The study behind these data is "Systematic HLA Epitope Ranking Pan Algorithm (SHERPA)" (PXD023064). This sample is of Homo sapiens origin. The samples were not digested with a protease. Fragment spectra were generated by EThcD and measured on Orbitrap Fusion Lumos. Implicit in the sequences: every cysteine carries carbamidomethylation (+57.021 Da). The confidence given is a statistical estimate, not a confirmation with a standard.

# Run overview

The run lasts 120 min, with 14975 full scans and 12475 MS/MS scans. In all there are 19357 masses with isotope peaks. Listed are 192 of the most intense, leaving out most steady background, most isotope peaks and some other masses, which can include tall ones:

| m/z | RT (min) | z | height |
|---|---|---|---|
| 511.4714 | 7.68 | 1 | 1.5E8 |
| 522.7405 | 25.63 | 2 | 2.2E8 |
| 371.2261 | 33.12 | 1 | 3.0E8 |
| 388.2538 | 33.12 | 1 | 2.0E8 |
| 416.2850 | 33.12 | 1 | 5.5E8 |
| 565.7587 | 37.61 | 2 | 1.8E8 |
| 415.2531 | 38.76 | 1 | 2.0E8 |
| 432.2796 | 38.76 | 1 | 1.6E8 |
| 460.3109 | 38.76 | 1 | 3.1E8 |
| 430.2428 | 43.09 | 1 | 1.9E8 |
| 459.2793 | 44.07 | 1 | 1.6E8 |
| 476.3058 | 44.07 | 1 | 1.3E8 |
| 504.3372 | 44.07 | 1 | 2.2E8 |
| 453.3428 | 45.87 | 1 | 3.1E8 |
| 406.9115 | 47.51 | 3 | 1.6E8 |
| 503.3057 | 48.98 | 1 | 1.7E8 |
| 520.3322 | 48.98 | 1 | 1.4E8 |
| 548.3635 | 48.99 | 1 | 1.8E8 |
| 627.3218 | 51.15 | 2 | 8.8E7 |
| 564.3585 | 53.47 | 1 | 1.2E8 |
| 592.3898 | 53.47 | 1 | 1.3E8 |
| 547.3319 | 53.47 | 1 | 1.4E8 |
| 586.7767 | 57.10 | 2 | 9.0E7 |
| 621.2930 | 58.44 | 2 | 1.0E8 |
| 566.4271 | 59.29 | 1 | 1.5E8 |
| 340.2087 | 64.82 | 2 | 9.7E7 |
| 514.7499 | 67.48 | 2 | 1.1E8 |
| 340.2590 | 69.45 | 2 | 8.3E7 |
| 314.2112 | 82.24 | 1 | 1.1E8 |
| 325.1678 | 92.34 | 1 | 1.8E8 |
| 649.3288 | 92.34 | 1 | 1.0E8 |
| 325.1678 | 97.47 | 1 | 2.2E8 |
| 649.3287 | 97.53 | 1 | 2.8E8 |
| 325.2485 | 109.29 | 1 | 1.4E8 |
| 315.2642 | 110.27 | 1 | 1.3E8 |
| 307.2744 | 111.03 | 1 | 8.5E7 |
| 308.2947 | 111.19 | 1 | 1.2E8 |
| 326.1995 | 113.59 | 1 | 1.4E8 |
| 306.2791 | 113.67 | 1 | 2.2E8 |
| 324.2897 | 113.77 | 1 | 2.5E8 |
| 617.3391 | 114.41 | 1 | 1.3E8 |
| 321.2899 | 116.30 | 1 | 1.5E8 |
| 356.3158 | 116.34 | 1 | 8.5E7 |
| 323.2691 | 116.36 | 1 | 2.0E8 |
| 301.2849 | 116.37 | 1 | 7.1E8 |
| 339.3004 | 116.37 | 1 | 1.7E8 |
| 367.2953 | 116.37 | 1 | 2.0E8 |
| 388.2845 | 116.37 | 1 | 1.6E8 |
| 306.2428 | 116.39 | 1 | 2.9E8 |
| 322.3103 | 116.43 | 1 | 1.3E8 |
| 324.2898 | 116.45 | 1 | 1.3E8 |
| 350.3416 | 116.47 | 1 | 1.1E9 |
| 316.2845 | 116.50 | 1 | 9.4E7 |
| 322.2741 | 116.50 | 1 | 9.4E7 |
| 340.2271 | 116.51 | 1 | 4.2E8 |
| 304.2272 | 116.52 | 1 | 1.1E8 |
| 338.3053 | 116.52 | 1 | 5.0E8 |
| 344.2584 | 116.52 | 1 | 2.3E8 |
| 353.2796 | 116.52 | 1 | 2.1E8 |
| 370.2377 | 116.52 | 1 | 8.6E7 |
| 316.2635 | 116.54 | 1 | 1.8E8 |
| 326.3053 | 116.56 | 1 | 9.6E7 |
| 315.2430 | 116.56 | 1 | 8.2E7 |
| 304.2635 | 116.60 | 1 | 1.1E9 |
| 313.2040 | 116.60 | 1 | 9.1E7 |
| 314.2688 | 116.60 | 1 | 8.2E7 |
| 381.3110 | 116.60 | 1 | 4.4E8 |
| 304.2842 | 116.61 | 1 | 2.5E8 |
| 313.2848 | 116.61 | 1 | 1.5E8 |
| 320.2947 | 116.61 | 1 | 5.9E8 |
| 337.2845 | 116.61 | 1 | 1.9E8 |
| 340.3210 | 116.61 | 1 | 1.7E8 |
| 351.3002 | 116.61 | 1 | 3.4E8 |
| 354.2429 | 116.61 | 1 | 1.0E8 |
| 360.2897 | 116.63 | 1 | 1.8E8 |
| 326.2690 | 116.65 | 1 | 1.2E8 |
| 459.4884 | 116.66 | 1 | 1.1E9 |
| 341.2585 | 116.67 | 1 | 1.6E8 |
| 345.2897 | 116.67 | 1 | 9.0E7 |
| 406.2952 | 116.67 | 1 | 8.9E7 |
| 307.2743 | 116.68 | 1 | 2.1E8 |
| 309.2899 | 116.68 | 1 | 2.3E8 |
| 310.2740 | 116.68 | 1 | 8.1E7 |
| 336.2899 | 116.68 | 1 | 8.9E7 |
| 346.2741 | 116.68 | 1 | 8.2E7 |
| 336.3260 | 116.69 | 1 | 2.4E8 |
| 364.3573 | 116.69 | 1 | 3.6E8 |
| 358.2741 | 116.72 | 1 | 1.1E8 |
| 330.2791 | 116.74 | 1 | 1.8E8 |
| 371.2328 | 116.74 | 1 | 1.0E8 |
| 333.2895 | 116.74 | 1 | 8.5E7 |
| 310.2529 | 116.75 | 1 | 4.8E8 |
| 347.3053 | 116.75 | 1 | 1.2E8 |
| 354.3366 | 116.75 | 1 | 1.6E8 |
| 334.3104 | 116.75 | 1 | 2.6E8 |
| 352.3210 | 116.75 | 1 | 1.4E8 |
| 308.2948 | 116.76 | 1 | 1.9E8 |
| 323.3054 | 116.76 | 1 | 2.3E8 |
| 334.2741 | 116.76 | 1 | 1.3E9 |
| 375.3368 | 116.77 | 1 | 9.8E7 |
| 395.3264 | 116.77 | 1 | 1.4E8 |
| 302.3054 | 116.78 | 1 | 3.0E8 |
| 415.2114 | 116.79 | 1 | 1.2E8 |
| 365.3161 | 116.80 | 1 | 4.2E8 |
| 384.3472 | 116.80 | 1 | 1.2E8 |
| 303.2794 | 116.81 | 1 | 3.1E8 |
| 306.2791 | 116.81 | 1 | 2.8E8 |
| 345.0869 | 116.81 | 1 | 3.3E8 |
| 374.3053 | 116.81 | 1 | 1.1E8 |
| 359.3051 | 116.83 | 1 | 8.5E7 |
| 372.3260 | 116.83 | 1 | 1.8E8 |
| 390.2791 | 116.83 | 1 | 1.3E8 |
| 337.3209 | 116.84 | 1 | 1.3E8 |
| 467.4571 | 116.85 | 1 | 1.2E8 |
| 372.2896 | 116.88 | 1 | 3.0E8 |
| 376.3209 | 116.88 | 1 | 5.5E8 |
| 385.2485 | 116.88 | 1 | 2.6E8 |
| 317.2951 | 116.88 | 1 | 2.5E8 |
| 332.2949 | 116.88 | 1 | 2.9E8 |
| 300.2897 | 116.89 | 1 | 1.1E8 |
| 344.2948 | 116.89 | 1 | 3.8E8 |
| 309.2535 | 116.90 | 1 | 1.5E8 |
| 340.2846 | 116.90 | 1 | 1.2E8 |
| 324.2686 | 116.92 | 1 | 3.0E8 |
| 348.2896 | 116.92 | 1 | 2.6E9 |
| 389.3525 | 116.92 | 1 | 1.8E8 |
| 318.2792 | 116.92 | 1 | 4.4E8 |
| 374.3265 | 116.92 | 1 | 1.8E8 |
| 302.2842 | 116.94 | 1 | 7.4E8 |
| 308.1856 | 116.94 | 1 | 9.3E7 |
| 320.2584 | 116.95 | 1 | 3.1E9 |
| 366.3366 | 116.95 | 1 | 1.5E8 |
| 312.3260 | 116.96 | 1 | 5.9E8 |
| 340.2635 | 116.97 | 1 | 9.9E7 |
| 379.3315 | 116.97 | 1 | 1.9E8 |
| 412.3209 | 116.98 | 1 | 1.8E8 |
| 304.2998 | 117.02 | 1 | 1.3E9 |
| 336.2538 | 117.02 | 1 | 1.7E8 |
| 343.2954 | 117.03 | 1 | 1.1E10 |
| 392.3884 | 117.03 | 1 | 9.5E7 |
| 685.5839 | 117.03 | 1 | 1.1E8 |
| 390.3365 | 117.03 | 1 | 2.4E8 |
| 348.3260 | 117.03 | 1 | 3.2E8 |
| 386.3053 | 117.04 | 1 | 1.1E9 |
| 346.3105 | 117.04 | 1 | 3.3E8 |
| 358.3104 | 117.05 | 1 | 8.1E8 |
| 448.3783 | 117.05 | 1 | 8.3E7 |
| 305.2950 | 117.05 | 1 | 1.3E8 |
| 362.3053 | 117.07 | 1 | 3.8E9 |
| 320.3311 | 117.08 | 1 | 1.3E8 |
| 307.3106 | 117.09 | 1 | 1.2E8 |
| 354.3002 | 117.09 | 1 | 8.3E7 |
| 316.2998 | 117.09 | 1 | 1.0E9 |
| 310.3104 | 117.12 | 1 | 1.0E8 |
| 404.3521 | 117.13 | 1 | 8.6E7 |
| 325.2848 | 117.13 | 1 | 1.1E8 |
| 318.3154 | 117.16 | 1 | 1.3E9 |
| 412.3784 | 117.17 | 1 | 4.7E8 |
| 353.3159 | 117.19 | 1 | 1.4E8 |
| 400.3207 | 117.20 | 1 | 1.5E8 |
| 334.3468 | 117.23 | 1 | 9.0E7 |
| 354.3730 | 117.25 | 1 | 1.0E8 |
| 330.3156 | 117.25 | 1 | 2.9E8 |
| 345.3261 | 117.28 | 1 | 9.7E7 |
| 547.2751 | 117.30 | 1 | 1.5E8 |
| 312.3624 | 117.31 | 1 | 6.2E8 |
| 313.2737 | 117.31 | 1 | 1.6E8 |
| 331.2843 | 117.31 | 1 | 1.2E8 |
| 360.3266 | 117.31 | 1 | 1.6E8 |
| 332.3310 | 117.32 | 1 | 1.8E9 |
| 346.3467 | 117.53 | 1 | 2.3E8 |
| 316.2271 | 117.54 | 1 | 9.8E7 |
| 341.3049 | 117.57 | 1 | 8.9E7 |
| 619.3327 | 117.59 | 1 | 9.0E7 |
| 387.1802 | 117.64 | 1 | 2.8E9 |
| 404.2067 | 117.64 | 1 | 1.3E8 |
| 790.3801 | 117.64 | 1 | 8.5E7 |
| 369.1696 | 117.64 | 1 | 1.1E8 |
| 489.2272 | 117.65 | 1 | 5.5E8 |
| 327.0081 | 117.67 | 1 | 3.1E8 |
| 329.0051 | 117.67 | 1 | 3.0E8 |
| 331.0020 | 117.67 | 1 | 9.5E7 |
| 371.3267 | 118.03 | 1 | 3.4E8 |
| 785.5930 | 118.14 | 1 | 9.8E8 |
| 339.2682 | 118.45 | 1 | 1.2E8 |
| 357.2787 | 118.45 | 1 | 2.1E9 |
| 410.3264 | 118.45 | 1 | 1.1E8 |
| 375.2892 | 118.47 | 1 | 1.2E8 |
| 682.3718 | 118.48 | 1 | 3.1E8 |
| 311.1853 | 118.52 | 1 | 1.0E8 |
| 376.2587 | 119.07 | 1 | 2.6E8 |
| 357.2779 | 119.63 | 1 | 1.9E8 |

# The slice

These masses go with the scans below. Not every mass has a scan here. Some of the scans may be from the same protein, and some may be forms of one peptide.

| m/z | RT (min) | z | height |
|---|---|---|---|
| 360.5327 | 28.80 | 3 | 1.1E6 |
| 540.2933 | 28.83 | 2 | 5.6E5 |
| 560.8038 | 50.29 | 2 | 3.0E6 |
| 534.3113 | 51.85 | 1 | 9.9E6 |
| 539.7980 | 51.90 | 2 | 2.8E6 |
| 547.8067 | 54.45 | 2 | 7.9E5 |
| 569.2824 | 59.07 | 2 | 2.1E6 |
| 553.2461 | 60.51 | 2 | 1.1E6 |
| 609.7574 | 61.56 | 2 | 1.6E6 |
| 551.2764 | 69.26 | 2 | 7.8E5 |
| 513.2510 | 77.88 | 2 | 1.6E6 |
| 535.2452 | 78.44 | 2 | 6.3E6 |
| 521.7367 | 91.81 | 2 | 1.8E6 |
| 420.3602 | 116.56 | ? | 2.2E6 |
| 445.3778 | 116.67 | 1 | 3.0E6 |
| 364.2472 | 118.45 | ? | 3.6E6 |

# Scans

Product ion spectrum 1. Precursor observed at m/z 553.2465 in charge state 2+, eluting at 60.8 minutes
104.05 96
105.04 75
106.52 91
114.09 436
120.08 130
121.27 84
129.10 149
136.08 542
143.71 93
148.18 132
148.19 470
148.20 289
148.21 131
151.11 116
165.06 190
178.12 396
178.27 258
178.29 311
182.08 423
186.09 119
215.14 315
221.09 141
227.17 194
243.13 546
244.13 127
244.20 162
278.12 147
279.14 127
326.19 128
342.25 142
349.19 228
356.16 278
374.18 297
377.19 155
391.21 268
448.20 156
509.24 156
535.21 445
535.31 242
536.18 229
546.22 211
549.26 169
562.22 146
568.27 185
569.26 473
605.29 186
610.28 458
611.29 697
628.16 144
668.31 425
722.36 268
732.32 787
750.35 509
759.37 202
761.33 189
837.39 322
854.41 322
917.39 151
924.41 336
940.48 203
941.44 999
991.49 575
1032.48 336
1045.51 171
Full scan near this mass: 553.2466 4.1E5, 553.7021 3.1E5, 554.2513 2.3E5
Top hit: ELMYGGVSSY
ID confidence: secure
Source protein: Partitioning defective 3 homolog (PARD3, Q8TEW0)
Annotation:
104.05: immonium M
136.08: immonium Y
182.08: y1
215.14: a2
221.09: int(YG)
243.13: b2
278.12: int(YGG)
356.16: b3-H2O
374.18: b3
391.21: c3
569.26: y6
610.28: c5-H
611.29: c5
668.31: c6
722.36: a7
732.32: y7
750.35: b7
837.39: b8
854.41: c8
924.41: b9
941.44: c9

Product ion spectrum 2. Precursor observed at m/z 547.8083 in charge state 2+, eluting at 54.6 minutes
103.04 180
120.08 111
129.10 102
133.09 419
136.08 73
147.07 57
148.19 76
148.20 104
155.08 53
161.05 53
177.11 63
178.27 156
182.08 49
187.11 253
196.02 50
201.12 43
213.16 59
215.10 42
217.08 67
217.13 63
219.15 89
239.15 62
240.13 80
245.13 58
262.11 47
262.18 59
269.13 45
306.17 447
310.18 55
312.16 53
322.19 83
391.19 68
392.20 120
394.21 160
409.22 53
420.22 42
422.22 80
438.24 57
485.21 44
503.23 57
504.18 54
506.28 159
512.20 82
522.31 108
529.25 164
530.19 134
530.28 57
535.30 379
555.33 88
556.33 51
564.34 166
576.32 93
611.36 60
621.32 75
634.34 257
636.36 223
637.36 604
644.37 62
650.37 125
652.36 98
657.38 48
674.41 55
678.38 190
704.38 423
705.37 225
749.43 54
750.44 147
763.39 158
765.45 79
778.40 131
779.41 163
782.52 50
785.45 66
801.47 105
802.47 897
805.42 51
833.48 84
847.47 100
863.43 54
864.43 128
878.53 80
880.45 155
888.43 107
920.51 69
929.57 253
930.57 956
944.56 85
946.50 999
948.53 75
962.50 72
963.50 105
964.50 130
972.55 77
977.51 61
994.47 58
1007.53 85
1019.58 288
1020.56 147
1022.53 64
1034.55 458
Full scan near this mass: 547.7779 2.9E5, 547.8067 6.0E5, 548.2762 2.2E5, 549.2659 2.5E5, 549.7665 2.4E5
Top hit: ESILTIQKY
ID confidence: secure
Source protein: Abnormal spindle-like microcephaly-associated protein (ASPM, Q8IZT6)
Annotation:
136.08: immonium Y
182.08: y1
217.08: b2
310.18: y2
312.16: b3-H2O
420.22: y3-H2O
422.22: z3
438.24: y3
535.30: z4
634.34: y5-H2O
636.36: z5
637.36: z5+H
652.36: y5
657.38: b6
674.41: c6
749.43: z6
750.44: z6+H
765.45: y6
785.45: b7
801.47: c7-H
802.47: c7
878.53: y7
930.57: c8
948.53: y8-NH3
Another precursor seems to contribute: DVTEQISRF, charge 2, m/z 547.78; its peaks: b2 215.10, y2 322.19, y3 409.22, y4 522.31, y5 650.37, y6 779.41, y7 880.45

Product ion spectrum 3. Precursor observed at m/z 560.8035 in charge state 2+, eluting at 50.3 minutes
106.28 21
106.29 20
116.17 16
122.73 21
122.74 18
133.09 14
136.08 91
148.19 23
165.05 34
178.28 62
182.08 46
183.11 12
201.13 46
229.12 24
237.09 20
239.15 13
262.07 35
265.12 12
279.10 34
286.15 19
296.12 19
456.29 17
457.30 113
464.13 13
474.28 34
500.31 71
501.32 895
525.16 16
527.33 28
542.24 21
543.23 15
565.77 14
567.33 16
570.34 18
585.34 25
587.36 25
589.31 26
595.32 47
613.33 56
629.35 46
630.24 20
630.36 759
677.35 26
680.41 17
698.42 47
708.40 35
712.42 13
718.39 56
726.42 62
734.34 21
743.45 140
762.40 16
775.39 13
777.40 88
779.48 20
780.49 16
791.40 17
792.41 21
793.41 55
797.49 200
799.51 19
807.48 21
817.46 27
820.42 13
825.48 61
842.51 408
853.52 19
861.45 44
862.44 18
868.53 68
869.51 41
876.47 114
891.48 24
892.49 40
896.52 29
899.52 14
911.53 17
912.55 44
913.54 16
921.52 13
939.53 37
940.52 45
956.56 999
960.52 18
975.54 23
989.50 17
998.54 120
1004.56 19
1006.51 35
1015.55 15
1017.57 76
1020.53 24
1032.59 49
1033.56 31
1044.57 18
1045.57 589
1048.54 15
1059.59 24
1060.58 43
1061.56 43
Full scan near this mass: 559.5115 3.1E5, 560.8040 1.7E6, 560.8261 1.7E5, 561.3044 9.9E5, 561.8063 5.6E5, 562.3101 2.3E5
Top hit: EVVRELVNY
ID confidence: secure
Source protein: Ankyrin-1 (ANK1, P16157)
Annotation:
136.08: immonium Y
182.08: y1
201.13: a2
229.12: b2
279.10: y2-NH3
286.15: int(RE)
296.12: y2
501.32: c4
585.34: a5
595.32: b5-H2O
613.33: b5
629.35: c5-H
630.36: c5
698.42: a6
708.40: b6-H2O
726.42: b6
743.45: c6
777.40: z6
797.49: a7
825.48: b7
842.51: c7
876.47: z7
892.49: y7
911.53: a8
921.52: b8-H2O
939.53: b8
956.56: c8
975.54: z8

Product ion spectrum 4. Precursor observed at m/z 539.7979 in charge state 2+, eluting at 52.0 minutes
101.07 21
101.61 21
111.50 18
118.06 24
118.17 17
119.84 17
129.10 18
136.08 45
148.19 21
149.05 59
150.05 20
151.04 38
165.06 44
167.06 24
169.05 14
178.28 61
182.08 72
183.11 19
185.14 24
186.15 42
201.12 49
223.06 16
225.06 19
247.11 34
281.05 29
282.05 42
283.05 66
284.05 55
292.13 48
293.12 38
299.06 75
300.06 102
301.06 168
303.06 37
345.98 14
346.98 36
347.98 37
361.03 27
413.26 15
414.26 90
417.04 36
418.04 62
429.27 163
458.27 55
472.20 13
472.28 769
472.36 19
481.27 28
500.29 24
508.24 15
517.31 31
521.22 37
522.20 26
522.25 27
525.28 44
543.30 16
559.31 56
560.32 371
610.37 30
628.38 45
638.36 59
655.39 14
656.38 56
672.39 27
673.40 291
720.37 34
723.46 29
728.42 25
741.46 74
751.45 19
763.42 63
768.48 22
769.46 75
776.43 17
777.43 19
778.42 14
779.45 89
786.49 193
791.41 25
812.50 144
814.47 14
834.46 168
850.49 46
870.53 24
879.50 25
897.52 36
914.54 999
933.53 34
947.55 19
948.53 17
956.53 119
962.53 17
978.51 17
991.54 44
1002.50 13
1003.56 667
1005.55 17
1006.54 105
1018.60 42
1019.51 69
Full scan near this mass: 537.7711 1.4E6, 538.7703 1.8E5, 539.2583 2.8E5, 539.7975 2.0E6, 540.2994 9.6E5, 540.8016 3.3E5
Top hit: EVARSLLQY
ID confidence: secure
Source protein: Ankyrin-1 (ANK1, P16157)
Annotation:
101.07: immonium Q
136.08: immonium Y
182.08: y1
201.12: a2
292.13: y2-H2O
293.12: y2-NH3
472.28: c4-H
525.28: b5-H2O
543.30: b5
559.31: c5-H
560.32: c5
628.38: a6
638.36: b6-H2O
656.38: b6
672.39: c6-H
673.40: c6
741.46: a7
751.45: b7-H2O
763.42: z6
769.46: b7
779.45: y6
786.49: c7
834.46: z7
850.49: y7
879.50: b8-H2O
897.52: b8
914.54: c8
933.53: z8

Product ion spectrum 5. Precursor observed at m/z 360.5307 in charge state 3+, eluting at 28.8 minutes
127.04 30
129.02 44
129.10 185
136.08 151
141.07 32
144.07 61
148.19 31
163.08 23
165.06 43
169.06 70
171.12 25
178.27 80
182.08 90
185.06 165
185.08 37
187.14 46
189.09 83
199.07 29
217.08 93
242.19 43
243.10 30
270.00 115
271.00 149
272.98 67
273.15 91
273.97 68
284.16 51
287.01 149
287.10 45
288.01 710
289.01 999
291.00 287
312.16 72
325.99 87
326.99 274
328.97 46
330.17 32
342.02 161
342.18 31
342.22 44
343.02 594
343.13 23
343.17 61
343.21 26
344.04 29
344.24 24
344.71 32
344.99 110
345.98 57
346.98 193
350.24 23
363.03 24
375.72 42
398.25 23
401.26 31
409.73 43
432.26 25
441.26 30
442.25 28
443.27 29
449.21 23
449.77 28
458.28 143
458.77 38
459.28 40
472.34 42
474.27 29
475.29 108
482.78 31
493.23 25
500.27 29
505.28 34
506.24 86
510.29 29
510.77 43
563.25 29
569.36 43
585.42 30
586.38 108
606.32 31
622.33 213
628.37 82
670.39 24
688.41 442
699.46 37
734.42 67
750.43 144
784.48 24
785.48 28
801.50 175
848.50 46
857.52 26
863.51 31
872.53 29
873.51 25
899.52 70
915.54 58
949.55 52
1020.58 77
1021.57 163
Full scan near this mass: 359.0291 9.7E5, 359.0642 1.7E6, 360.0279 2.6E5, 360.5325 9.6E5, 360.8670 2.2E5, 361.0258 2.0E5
Top hit: DTIKGRLNY
ID confidence: probable
Source protein: Cytoplasmic polyadenylation element-binding protein 4 (CPEB4, Q17RY0)
Annotation:
136.08: immonium Y
182.08: y1
189.09: a2
199.07: b2-H2O
217.08: b2
312.16: b3-H2O
330.17: b3
344.71: c6^2
375.72: y6^2
401.26: c7^2
432.26: y7^2
441.26: int(GRLN)
449.77: b8^2
458.28: c8^2
474.27: y8-NH3^2
475.29: c4
482.78: y8^2
606.32: z5
622.33: y5
688.41: c6
734.42: z6
750.43: y6
784.48: b7
801.50: c7
848.50: z7+H
863.51: y7
915.54: c8
949.55: z8+H

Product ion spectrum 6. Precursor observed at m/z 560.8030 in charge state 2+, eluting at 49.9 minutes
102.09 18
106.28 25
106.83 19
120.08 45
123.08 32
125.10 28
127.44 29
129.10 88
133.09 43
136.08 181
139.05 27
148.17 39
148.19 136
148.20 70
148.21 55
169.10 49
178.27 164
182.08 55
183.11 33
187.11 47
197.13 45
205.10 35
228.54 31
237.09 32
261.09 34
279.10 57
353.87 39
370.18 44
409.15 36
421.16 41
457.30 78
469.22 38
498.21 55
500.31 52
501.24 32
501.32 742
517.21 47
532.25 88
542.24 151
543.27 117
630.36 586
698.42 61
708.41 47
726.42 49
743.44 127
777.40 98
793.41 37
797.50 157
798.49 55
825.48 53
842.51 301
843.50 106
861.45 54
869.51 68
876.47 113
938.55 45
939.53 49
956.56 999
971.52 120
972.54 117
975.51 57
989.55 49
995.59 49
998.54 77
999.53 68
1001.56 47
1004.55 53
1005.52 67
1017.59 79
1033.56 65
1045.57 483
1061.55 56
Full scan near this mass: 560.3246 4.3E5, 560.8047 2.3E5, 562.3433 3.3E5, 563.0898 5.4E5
The same precursor as scan 3 and at about the same time. Shared peaks include scan 3's c4, c5, c6, c7, c8, y1, z6 and z7.
Top hit: EVVRELVNY
ID confidence: secure
Source protein: Ankyrin-1 (ANK1, P16157)
Annotation:
136.08: immonium Y
182.08: y1
279.10: y2-NH3
500.31: c4-H
501.32: c4
630.36: c5
698.42: a6
708.41: b6-H2O
726.42: b6
743.44: c6
777.40: z6
825.48: b7
842.51: c7
876.47: z7
939.53: b8
956.56: c8

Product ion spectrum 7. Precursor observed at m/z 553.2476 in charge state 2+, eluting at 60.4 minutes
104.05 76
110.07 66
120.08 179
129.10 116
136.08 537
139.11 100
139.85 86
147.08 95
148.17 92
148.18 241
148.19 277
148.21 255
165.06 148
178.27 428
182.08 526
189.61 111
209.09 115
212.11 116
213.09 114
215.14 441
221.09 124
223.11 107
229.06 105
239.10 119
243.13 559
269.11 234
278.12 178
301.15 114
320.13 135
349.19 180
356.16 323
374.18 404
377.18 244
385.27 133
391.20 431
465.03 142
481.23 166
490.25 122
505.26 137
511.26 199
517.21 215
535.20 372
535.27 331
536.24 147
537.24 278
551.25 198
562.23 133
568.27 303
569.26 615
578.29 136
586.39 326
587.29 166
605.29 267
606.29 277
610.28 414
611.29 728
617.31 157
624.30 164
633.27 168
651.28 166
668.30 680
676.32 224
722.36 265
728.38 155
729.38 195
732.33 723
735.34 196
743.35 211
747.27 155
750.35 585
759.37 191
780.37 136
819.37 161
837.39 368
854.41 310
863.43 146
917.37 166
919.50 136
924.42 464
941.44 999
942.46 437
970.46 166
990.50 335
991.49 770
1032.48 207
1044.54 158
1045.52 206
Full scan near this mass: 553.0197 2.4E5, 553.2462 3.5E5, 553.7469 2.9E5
The same precursor as scan 1 and at about the same time. Shared peaks include scan 1's c3, c5, c6, c8, c9, y1, y6 and y7.
Top hit: ELMYGGVSSY
ID confidence: secure
Source protein: Partitioning defective 3 homolog (PARD3, Q8TEW0)
Annotation:
104.05: immonium M
136.08: immonium Y
147.08: c1
182.08: y1
215.14: a2
221.09: int(YG)
243.13: b2
269.11: y2
278.12: int(YGG)
301.15: int(GGVS)
356.16: b3-H2O
374.18: b3
377.18: int(YGGV)
391.20: c3
537.24: b4
551.25: y6-H2O
569.26: y6
610.28: c5-H
611.29: c5
633.27: b6-H2O
651.28: b6
668.30: c6
722.36: a7
732.33: y7
750.35: b7
819.37: b8-H2O
837.39: b8
854.41: c8
924.42: b9
941.44: c9

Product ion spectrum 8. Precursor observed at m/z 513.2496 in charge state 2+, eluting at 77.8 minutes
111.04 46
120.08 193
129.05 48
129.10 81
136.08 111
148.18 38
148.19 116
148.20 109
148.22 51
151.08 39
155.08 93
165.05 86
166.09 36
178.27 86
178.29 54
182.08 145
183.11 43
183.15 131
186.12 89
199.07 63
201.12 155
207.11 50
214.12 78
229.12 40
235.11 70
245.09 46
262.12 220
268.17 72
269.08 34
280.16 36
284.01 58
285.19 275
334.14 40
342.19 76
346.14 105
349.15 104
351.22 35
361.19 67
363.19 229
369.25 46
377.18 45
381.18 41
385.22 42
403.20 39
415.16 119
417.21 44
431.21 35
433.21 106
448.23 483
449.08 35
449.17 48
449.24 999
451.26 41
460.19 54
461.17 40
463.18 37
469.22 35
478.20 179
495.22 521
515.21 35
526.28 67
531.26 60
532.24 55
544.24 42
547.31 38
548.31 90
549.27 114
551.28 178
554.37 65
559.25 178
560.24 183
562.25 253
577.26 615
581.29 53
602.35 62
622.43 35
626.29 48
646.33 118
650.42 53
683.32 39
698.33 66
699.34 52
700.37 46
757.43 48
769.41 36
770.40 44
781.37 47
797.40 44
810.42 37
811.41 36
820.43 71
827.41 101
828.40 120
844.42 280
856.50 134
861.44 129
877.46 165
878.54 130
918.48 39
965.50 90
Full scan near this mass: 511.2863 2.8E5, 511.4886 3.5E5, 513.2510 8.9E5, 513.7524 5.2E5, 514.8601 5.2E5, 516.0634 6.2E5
Top hit: ESFNVPGLY
ID confidence: probable
Source protein: Actin-related protein 3C (ACTR3C, Q9C0K3) (or a close relative)
Annotation:
120.08: immonium F
136.08: immonium Y
182.08: y1
199.07: b2-H2O
268.17: int(PGL)
346.14: b3-H2O
349.15: int(SFN)
361.19: int(FNV)
381.18: c3
449.24: y4
460.19: b4-H2O
461.17: b4-NH3
478.20: b4
495.22: c4
548.31: y5
559.25: b5-H2O
560.24: b5-NH3
577.26: b5
646.33: z6
827.41: b8-NH3
844.42: b8
861.44: c8

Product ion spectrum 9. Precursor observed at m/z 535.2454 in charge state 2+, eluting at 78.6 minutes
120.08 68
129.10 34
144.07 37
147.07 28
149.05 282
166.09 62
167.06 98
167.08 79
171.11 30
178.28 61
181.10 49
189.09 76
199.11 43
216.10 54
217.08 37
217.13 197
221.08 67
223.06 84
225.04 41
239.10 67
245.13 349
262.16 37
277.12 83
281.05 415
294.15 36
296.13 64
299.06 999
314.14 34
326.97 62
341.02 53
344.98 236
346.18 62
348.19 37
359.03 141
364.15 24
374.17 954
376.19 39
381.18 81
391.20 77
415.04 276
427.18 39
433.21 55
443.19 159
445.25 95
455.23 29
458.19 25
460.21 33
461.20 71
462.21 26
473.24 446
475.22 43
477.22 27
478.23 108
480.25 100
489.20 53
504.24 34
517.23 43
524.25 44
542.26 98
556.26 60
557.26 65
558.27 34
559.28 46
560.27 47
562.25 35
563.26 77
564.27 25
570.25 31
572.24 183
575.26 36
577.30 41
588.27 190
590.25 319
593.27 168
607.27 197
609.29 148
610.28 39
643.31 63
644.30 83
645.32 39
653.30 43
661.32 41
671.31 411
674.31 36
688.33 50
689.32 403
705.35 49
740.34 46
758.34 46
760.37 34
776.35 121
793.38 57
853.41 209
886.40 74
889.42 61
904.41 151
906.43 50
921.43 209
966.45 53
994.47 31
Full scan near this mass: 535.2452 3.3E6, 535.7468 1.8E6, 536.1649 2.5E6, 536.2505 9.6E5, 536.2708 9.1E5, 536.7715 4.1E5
Top hit: DTPFEVSQF
ID confidence: secure
Source protein: Translin-associated protein X (TSNAX, Q99598)
Annotation:
120.08: immonium F
166.09: y1
189.09: a2
217.08: b2
277.12: y2-NH3
294.15: y2
296.13: b3-H2O
314.14: b3
346.18: int(TPF)
364.15: y3-NH3
374.17: int(PFE)
376.19: int(FEV)
381.18: y3
443.19: b4-H2O
473.24: int(PFEV)
475.22: int(TPFE)
477.22: c4-H
478.23: c4
480.25: y4
560.27: int(PFEVS)
562.25: a5
572.24: b5-H2O
590.25: b5
593.27: z5
607.27: c5
609.29: y5
661.32: a6
671.31: b6-H2O
689.32: b6
740.34: z6
758.34: b7-H2O
776.35: b7
793.38: c7
853.41: y7
886.40: b8-H2O
904.41: b8
921.43: c8

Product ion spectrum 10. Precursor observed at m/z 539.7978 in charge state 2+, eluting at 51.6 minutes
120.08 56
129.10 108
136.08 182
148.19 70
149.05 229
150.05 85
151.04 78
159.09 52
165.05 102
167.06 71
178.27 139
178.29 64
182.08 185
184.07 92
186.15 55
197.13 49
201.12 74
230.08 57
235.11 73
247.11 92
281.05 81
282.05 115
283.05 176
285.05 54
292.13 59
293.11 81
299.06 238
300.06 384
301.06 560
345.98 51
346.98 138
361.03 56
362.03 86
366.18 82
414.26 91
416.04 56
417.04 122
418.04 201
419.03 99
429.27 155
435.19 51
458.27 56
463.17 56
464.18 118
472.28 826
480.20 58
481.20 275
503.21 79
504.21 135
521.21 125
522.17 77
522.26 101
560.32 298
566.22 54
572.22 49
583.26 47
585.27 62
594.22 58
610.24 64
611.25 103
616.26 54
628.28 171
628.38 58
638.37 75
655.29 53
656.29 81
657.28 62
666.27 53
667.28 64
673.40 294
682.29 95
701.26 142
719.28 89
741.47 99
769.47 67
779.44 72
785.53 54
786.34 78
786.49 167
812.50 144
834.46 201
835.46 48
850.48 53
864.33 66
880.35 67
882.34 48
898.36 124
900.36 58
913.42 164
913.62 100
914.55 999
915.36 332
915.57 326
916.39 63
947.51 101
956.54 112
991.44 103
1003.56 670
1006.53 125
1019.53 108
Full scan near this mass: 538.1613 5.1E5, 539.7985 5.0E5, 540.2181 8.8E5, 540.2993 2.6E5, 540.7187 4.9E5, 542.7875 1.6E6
The same precursor as scan 4 and at about the same time. Shared peaks include scan 4's c5, c6, c7, c8, y1, y6, y7 and z7.
Top hit: EVARSLLQY
ID confidence: secure
Source protein: Ankyrin-1 (ANK1, P16157)
Annotation:
136.08: immonium Y
182.08: y1
201.12: a2
292.13: y2-H2O
293.11: y2-NH3
472.28: c4-H
560.32: c5
638.37: b6-H2O
673.40: c6
769.47: b7
779.44: y6
786.49: c7
834.46: z7
850.48: y7
914.55: c8

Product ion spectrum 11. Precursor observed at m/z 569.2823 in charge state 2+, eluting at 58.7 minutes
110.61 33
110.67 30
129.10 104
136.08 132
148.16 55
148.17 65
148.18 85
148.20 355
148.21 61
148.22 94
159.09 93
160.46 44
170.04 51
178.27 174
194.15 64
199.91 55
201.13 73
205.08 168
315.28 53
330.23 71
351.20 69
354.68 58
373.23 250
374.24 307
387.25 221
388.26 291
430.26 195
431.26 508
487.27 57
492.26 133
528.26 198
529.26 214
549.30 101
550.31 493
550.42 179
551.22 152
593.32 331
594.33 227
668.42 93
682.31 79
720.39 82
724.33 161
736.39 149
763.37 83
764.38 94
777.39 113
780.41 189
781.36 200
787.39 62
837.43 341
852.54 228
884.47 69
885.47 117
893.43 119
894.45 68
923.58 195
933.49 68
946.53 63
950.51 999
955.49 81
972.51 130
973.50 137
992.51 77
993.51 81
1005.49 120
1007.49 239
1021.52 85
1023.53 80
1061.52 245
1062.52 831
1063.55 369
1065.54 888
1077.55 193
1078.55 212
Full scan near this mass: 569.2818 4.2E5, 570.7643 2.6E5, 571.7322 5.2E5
Top hit: EVKGYWGLDA
ID confidence: secure
Source protein: Poly(rC)-binding protein 2 (PCBP2, Q15366)
Annotation:
136.08: immonium Y
159.09: immonium W
201.13: a2
205.08: y2
373.23: c3-H
374.24: c3
430.26: c4-H
431.26: c4
593.32: c5-H
594.33: c5
724.33: y6
763.37: b6
780.41: c6
781.36: y7
837.43: c7
893.43: z8
933.49: b8
950.51: c8
992.51: z9
993.51: z9+H
1065.54: c9

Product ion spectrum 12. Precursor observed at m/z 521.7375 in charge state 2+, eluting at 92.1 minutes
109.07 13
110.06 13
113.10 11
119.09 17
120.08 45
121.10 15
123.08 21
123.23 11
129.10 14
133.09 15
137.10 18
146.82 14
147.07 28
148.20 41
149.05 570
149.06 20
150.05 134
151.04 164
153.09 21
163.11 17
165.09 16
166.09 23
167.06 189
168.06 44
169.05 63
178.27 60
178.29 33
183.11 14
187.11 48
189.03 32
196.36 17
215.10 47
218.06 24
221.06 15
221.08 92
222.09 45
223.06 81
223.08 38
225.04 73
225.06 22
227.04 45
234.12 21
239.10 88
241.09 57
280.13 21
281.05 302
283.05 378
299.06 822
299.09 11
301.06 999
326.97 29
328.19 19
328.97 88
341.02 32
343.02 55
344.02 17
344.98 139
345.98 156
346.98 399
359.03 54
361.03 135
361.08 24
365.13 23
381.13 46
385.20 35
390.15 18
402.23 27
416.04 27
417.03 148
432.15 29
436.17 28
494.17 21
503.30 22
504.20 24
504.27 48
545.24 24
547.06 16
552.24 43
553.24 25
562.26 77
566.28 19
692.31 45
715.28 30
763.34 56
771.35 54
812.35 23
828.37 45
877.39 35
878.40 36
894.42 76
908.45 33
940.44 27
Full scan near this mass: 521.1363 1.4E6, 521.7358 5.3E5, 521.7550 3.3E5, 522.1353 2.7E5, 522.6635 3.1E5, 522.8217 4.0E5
Top hit: DVIGCFANF
ID confidence: probable
Source protein: Heterogeneous nuclear ribonucleoprotein U-like protein 2 (HNRNPUL2, Q1KMD3)
Annotation:
120.08: immonium F
166.09: y1
187.11: a2
215.10: b2
280.13: y2
328.19: b3
385.20: b4
402.23: c4
545.24: b5
562.26: c5
692.31: b6
715.28: y6
763.34: b7
812.35: z7
828.37: y7
877.39: b8
878.40: b8 iso1
894.42: c8

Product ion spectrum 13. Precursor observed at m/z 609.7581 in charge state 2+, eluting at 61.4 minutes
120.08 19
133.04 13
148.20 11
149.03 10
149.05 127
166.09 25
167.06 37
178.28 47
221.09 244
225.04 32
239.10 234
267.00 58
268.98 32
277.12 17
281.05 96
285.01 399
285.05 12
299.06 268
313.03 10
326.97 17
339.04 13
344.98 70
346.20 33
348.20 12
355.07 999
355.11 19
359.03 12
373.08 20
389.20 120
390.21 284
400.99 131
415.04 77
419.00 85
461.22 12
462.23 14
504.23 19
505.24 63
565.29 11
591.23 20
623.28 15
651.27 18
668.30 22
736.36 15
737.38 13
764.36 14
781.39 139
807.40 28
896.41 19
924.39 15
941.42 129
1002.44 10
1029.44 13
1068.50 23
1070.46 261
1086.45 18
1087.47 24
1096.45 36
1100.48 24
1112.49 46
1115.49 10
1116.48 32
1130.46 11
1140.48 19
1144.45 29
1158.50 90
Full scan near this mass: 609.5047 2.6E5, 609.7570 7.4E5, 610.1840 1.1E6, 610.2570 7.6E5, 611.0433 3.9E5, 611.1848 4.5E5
Top hit: DTRDYICEF
ID confidence: secure
Source protein: Zinc finger protein 692 (ZNF692, Q9BU19)
Annotation:
120.08: immonium F
133.04: immonium C(cam)
166.09: y1
277.12: y2-H2O
389.20: c3-H
390.21: c3
504.23: c4-H
505.24: c4
623.28: a5
651.27: b5
668.30: c5
736.36: a6
764.36: b6
781.39: c6
924.39: b7
941.42: c7
1002.44: y7
1070.46: c8
1086.45: y8-NH3
1087.47: z8

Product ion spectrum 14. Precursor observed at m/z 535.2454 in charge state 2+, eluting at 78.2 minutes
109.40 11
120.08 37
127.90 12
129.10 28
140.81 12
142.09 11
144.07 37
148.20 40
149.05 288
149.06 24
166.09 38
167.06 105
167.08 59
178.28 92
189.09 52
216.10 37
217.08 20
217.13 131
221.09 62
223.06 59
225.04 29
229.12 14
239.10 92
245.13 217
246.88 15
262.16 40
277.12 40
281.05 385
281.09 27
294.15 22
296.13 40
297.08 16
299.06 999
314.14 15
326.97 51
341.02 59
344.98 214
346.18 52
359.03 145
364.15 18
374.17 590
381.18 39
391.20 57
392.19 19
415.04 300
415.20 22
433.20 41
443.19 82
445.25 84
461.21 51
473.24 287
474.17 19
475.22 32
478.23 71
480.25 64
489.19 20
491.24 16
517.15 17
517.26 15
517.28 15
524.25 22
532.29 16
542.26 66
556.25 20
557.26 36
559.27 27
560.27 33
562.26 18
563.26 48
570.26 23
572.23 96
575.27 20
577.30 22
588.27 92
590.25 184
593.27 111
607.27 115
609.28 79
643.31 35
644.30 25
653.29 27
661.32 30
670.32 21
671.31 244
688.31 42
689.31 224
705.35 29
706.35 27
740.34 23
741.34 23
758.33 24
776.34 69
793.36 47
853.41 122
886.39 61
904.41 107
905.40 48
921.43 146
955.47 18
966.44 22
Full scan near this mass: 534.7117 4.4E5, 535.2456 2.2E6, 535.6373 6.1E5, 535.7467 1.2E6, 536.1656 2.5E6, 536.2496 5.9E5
Same precursor as scan 9 and at about the same time. The peaks in common include that scan's y1, y2, y3, y4, y5, y7, z5 and z6.
Top hit: DTPFEVSQF
ID confidence: secure
Source protein: Translin-associated protein X (TSNAX, Q99598)
Annotation:
120.08: immonium F
166.09: y1
189.09: a2
217.08: b2
277.12: y2-NH3
294.15: y2
296.13: b3-H2O
346.18: int(TPF)
364.15: y3-NH3
374.17: int(PFE)
381.18: y3
443.19: b4-H2O
461.21: b4
473.24: int(PFEV)
475.22: int(TPFE)
478.23: c4
480.25: y4
560.27: int(PFEVS)
562.26: a5
572.23: b5-H2O
590.25: b5
593.27: z5
607.27: c5
609.28: y5
661.32: a6
671.31: b6-H2O
689.31: b6
706.35: c6
740.34: z6
758.33: b7-H2O
776.34: b7
793.36: c7
853.41: y7
886.39: b8-H2O
904.41: b8
921.43: c8

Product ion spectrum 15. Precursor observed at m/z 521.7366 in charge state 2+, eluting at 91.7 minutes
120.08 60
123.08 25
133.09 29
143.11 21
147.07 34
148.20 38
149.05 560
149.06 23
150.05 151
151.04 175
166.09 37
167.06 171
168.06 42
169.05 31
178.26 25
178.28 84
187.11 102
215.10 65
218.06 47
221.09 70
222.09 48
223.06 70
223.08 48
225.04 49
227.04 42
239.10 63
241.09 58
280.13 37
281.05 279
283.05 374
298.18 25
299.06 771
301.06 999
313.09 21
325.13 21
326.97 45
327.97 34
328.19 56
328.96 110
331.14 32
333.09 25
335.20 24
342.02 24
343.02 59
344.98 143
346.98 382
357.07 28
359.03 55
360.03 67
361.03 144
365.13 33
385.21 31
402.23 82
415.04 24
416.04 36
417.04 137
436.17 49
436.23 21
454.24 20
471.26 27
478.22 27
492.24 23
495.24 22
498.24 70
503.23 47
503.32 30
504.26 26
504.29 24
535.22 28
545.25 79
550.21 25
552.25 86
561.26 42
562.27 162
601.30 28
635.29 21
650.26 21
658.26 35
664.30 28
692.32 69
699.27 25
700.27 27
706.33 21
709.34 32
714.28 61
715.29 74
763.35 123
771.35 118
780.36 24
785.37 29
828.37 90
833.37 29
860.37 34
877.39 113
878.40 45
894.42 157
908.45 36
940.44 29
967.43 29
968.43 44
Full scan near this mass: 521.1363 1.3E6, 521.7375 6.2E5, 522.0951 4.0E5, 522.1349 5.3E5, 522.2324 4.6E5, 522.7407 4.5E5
The same precursor as scan 12 and at about the same time. The peaks in common include that scan's b8, c4, c5, c8, y1, y2, y6 and y7.
Top hit: DVIGCFANF
ID confidence: secure
Source protein: Heterogeneous nuclear ribonucleoprotein U-like protein 2 (HNRNPUL2, Q1KMD3)
Annotation:
120.08: immonium F
166.09: y1
187.11: a2
215.10: b2
280.13: y2
328.19: b3
385.21: b4
402.23: c4
498.24: y4
545.25: b5
561.26: c5-H
562.27: c5
658.26: y5
692.32: b6
699.27: z6
700.27: z6+H
709.34: c6
715.29: y6
763.35: b7
780.36: c7
828.37: y7
860.37: b8-NH3
877.39: b8
894.42: c8

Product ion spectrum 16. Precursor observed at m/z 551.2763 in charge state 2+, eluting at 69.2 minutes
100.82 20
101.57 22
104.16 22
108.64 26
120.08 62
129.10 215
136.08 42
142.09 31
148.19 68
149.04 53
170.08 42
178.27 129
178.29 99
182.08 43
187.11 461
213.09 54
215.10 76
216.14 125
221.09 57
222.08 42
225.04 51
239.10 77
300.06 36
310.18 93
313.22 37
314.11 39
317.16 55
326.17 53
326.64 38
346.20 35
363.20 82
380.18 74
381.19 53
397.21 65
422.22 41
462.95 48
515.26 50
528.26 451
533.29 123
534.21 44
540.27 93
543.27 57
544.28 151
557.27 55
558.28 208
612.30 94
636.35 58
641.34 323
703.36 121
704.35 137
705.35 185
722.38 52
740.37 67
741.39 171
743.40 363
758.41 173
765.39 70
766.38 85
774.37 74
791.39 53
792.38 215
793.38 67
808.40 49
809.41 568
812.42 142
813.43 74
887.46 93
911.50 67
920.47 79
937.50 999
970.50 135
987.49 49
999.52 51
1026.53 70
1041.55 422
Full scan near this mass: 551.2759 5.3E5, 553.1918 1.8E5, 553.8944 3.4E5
Top hit: DVETIFSKY
ID confidence: secure
Source protein: RNA-binding protein Raly (RALY, Q9UKM9)
Annotation:
120.08: immonium F
136.08: immonium Y
182.08: y1
187.11: a2
215.10: b2
216.14: int(SK)
310.18: y2
363.20: int(FSK)
380.18: y3-NH3
381.19: z3
397.21: y3
528.26: z4
540.27: b5-H2O
544.28: y4
558.28: b5
641.34: z5
705.35: b6
722.38: c6
741.39: y6-NH3
743.40: z6+H
758.41: y6
774.37: b7-H2O
792.38: b7
808.40: c7-H
809.41: c7
887.46: y7
920.47: b8
937.50: c8
970.50: z8

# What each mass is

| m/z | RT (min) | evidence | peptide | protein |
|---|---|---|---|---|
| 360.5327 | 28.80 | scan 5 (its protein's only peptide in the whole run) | DTIKGRLNY | CPEB4 (rests on one peptide) |
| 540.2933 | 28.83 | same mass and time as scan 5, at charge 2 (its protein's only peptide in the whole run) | DTIKGRLNY | CPEB4 (rests on one peptide) |
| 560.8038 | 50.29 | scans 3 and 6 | EVVRELVNY | ANK1 |
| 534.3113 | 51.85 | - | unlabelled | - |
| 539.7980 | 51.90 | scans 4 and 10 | EVARSLLQY | ANK1 |
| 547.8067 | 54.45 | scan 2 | ESILTIQKY | ASPM |
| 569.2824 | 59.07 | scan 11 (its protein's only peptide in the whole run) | EVKGYWGLDA | PCBP2 (rests on one peptide) |
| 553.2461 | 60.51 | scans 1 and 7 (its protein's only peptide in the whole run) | ELMYGGVSSY | PARD3 (rests on one peptide) |
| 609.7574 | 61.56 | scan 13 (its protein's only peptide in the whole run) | DTRDYICEF | ZNF692 (rests on one peptide) |
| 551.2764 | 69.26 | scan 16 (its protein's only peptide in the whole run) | DVETIFSKY | RALY (rests on one peptide) |
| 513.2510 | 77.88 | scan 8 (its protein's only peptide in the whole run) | ESFNVPGLY | ACTR3C (or a close relative) (rests on one peptide) |
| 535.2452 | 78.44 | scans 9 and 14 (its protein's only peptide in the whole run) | DTPFEVSQF | TSNAX (rests on one peptide) |
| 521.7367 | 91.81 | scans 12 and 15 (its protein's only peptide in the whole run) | DVIGCFANF | HNRNPUL2 (rests on one peptide) |
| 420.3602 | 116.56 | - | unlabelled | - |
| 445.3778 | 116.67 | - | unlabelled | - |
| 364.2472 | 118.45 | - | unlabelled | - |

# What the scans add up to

- Scans 3, 4, 6 and 10: 2 peptides of Ankyrin-1 (ANK1, P16157). These scans cover residues 92-100 and 616-624 of its 1881 residues.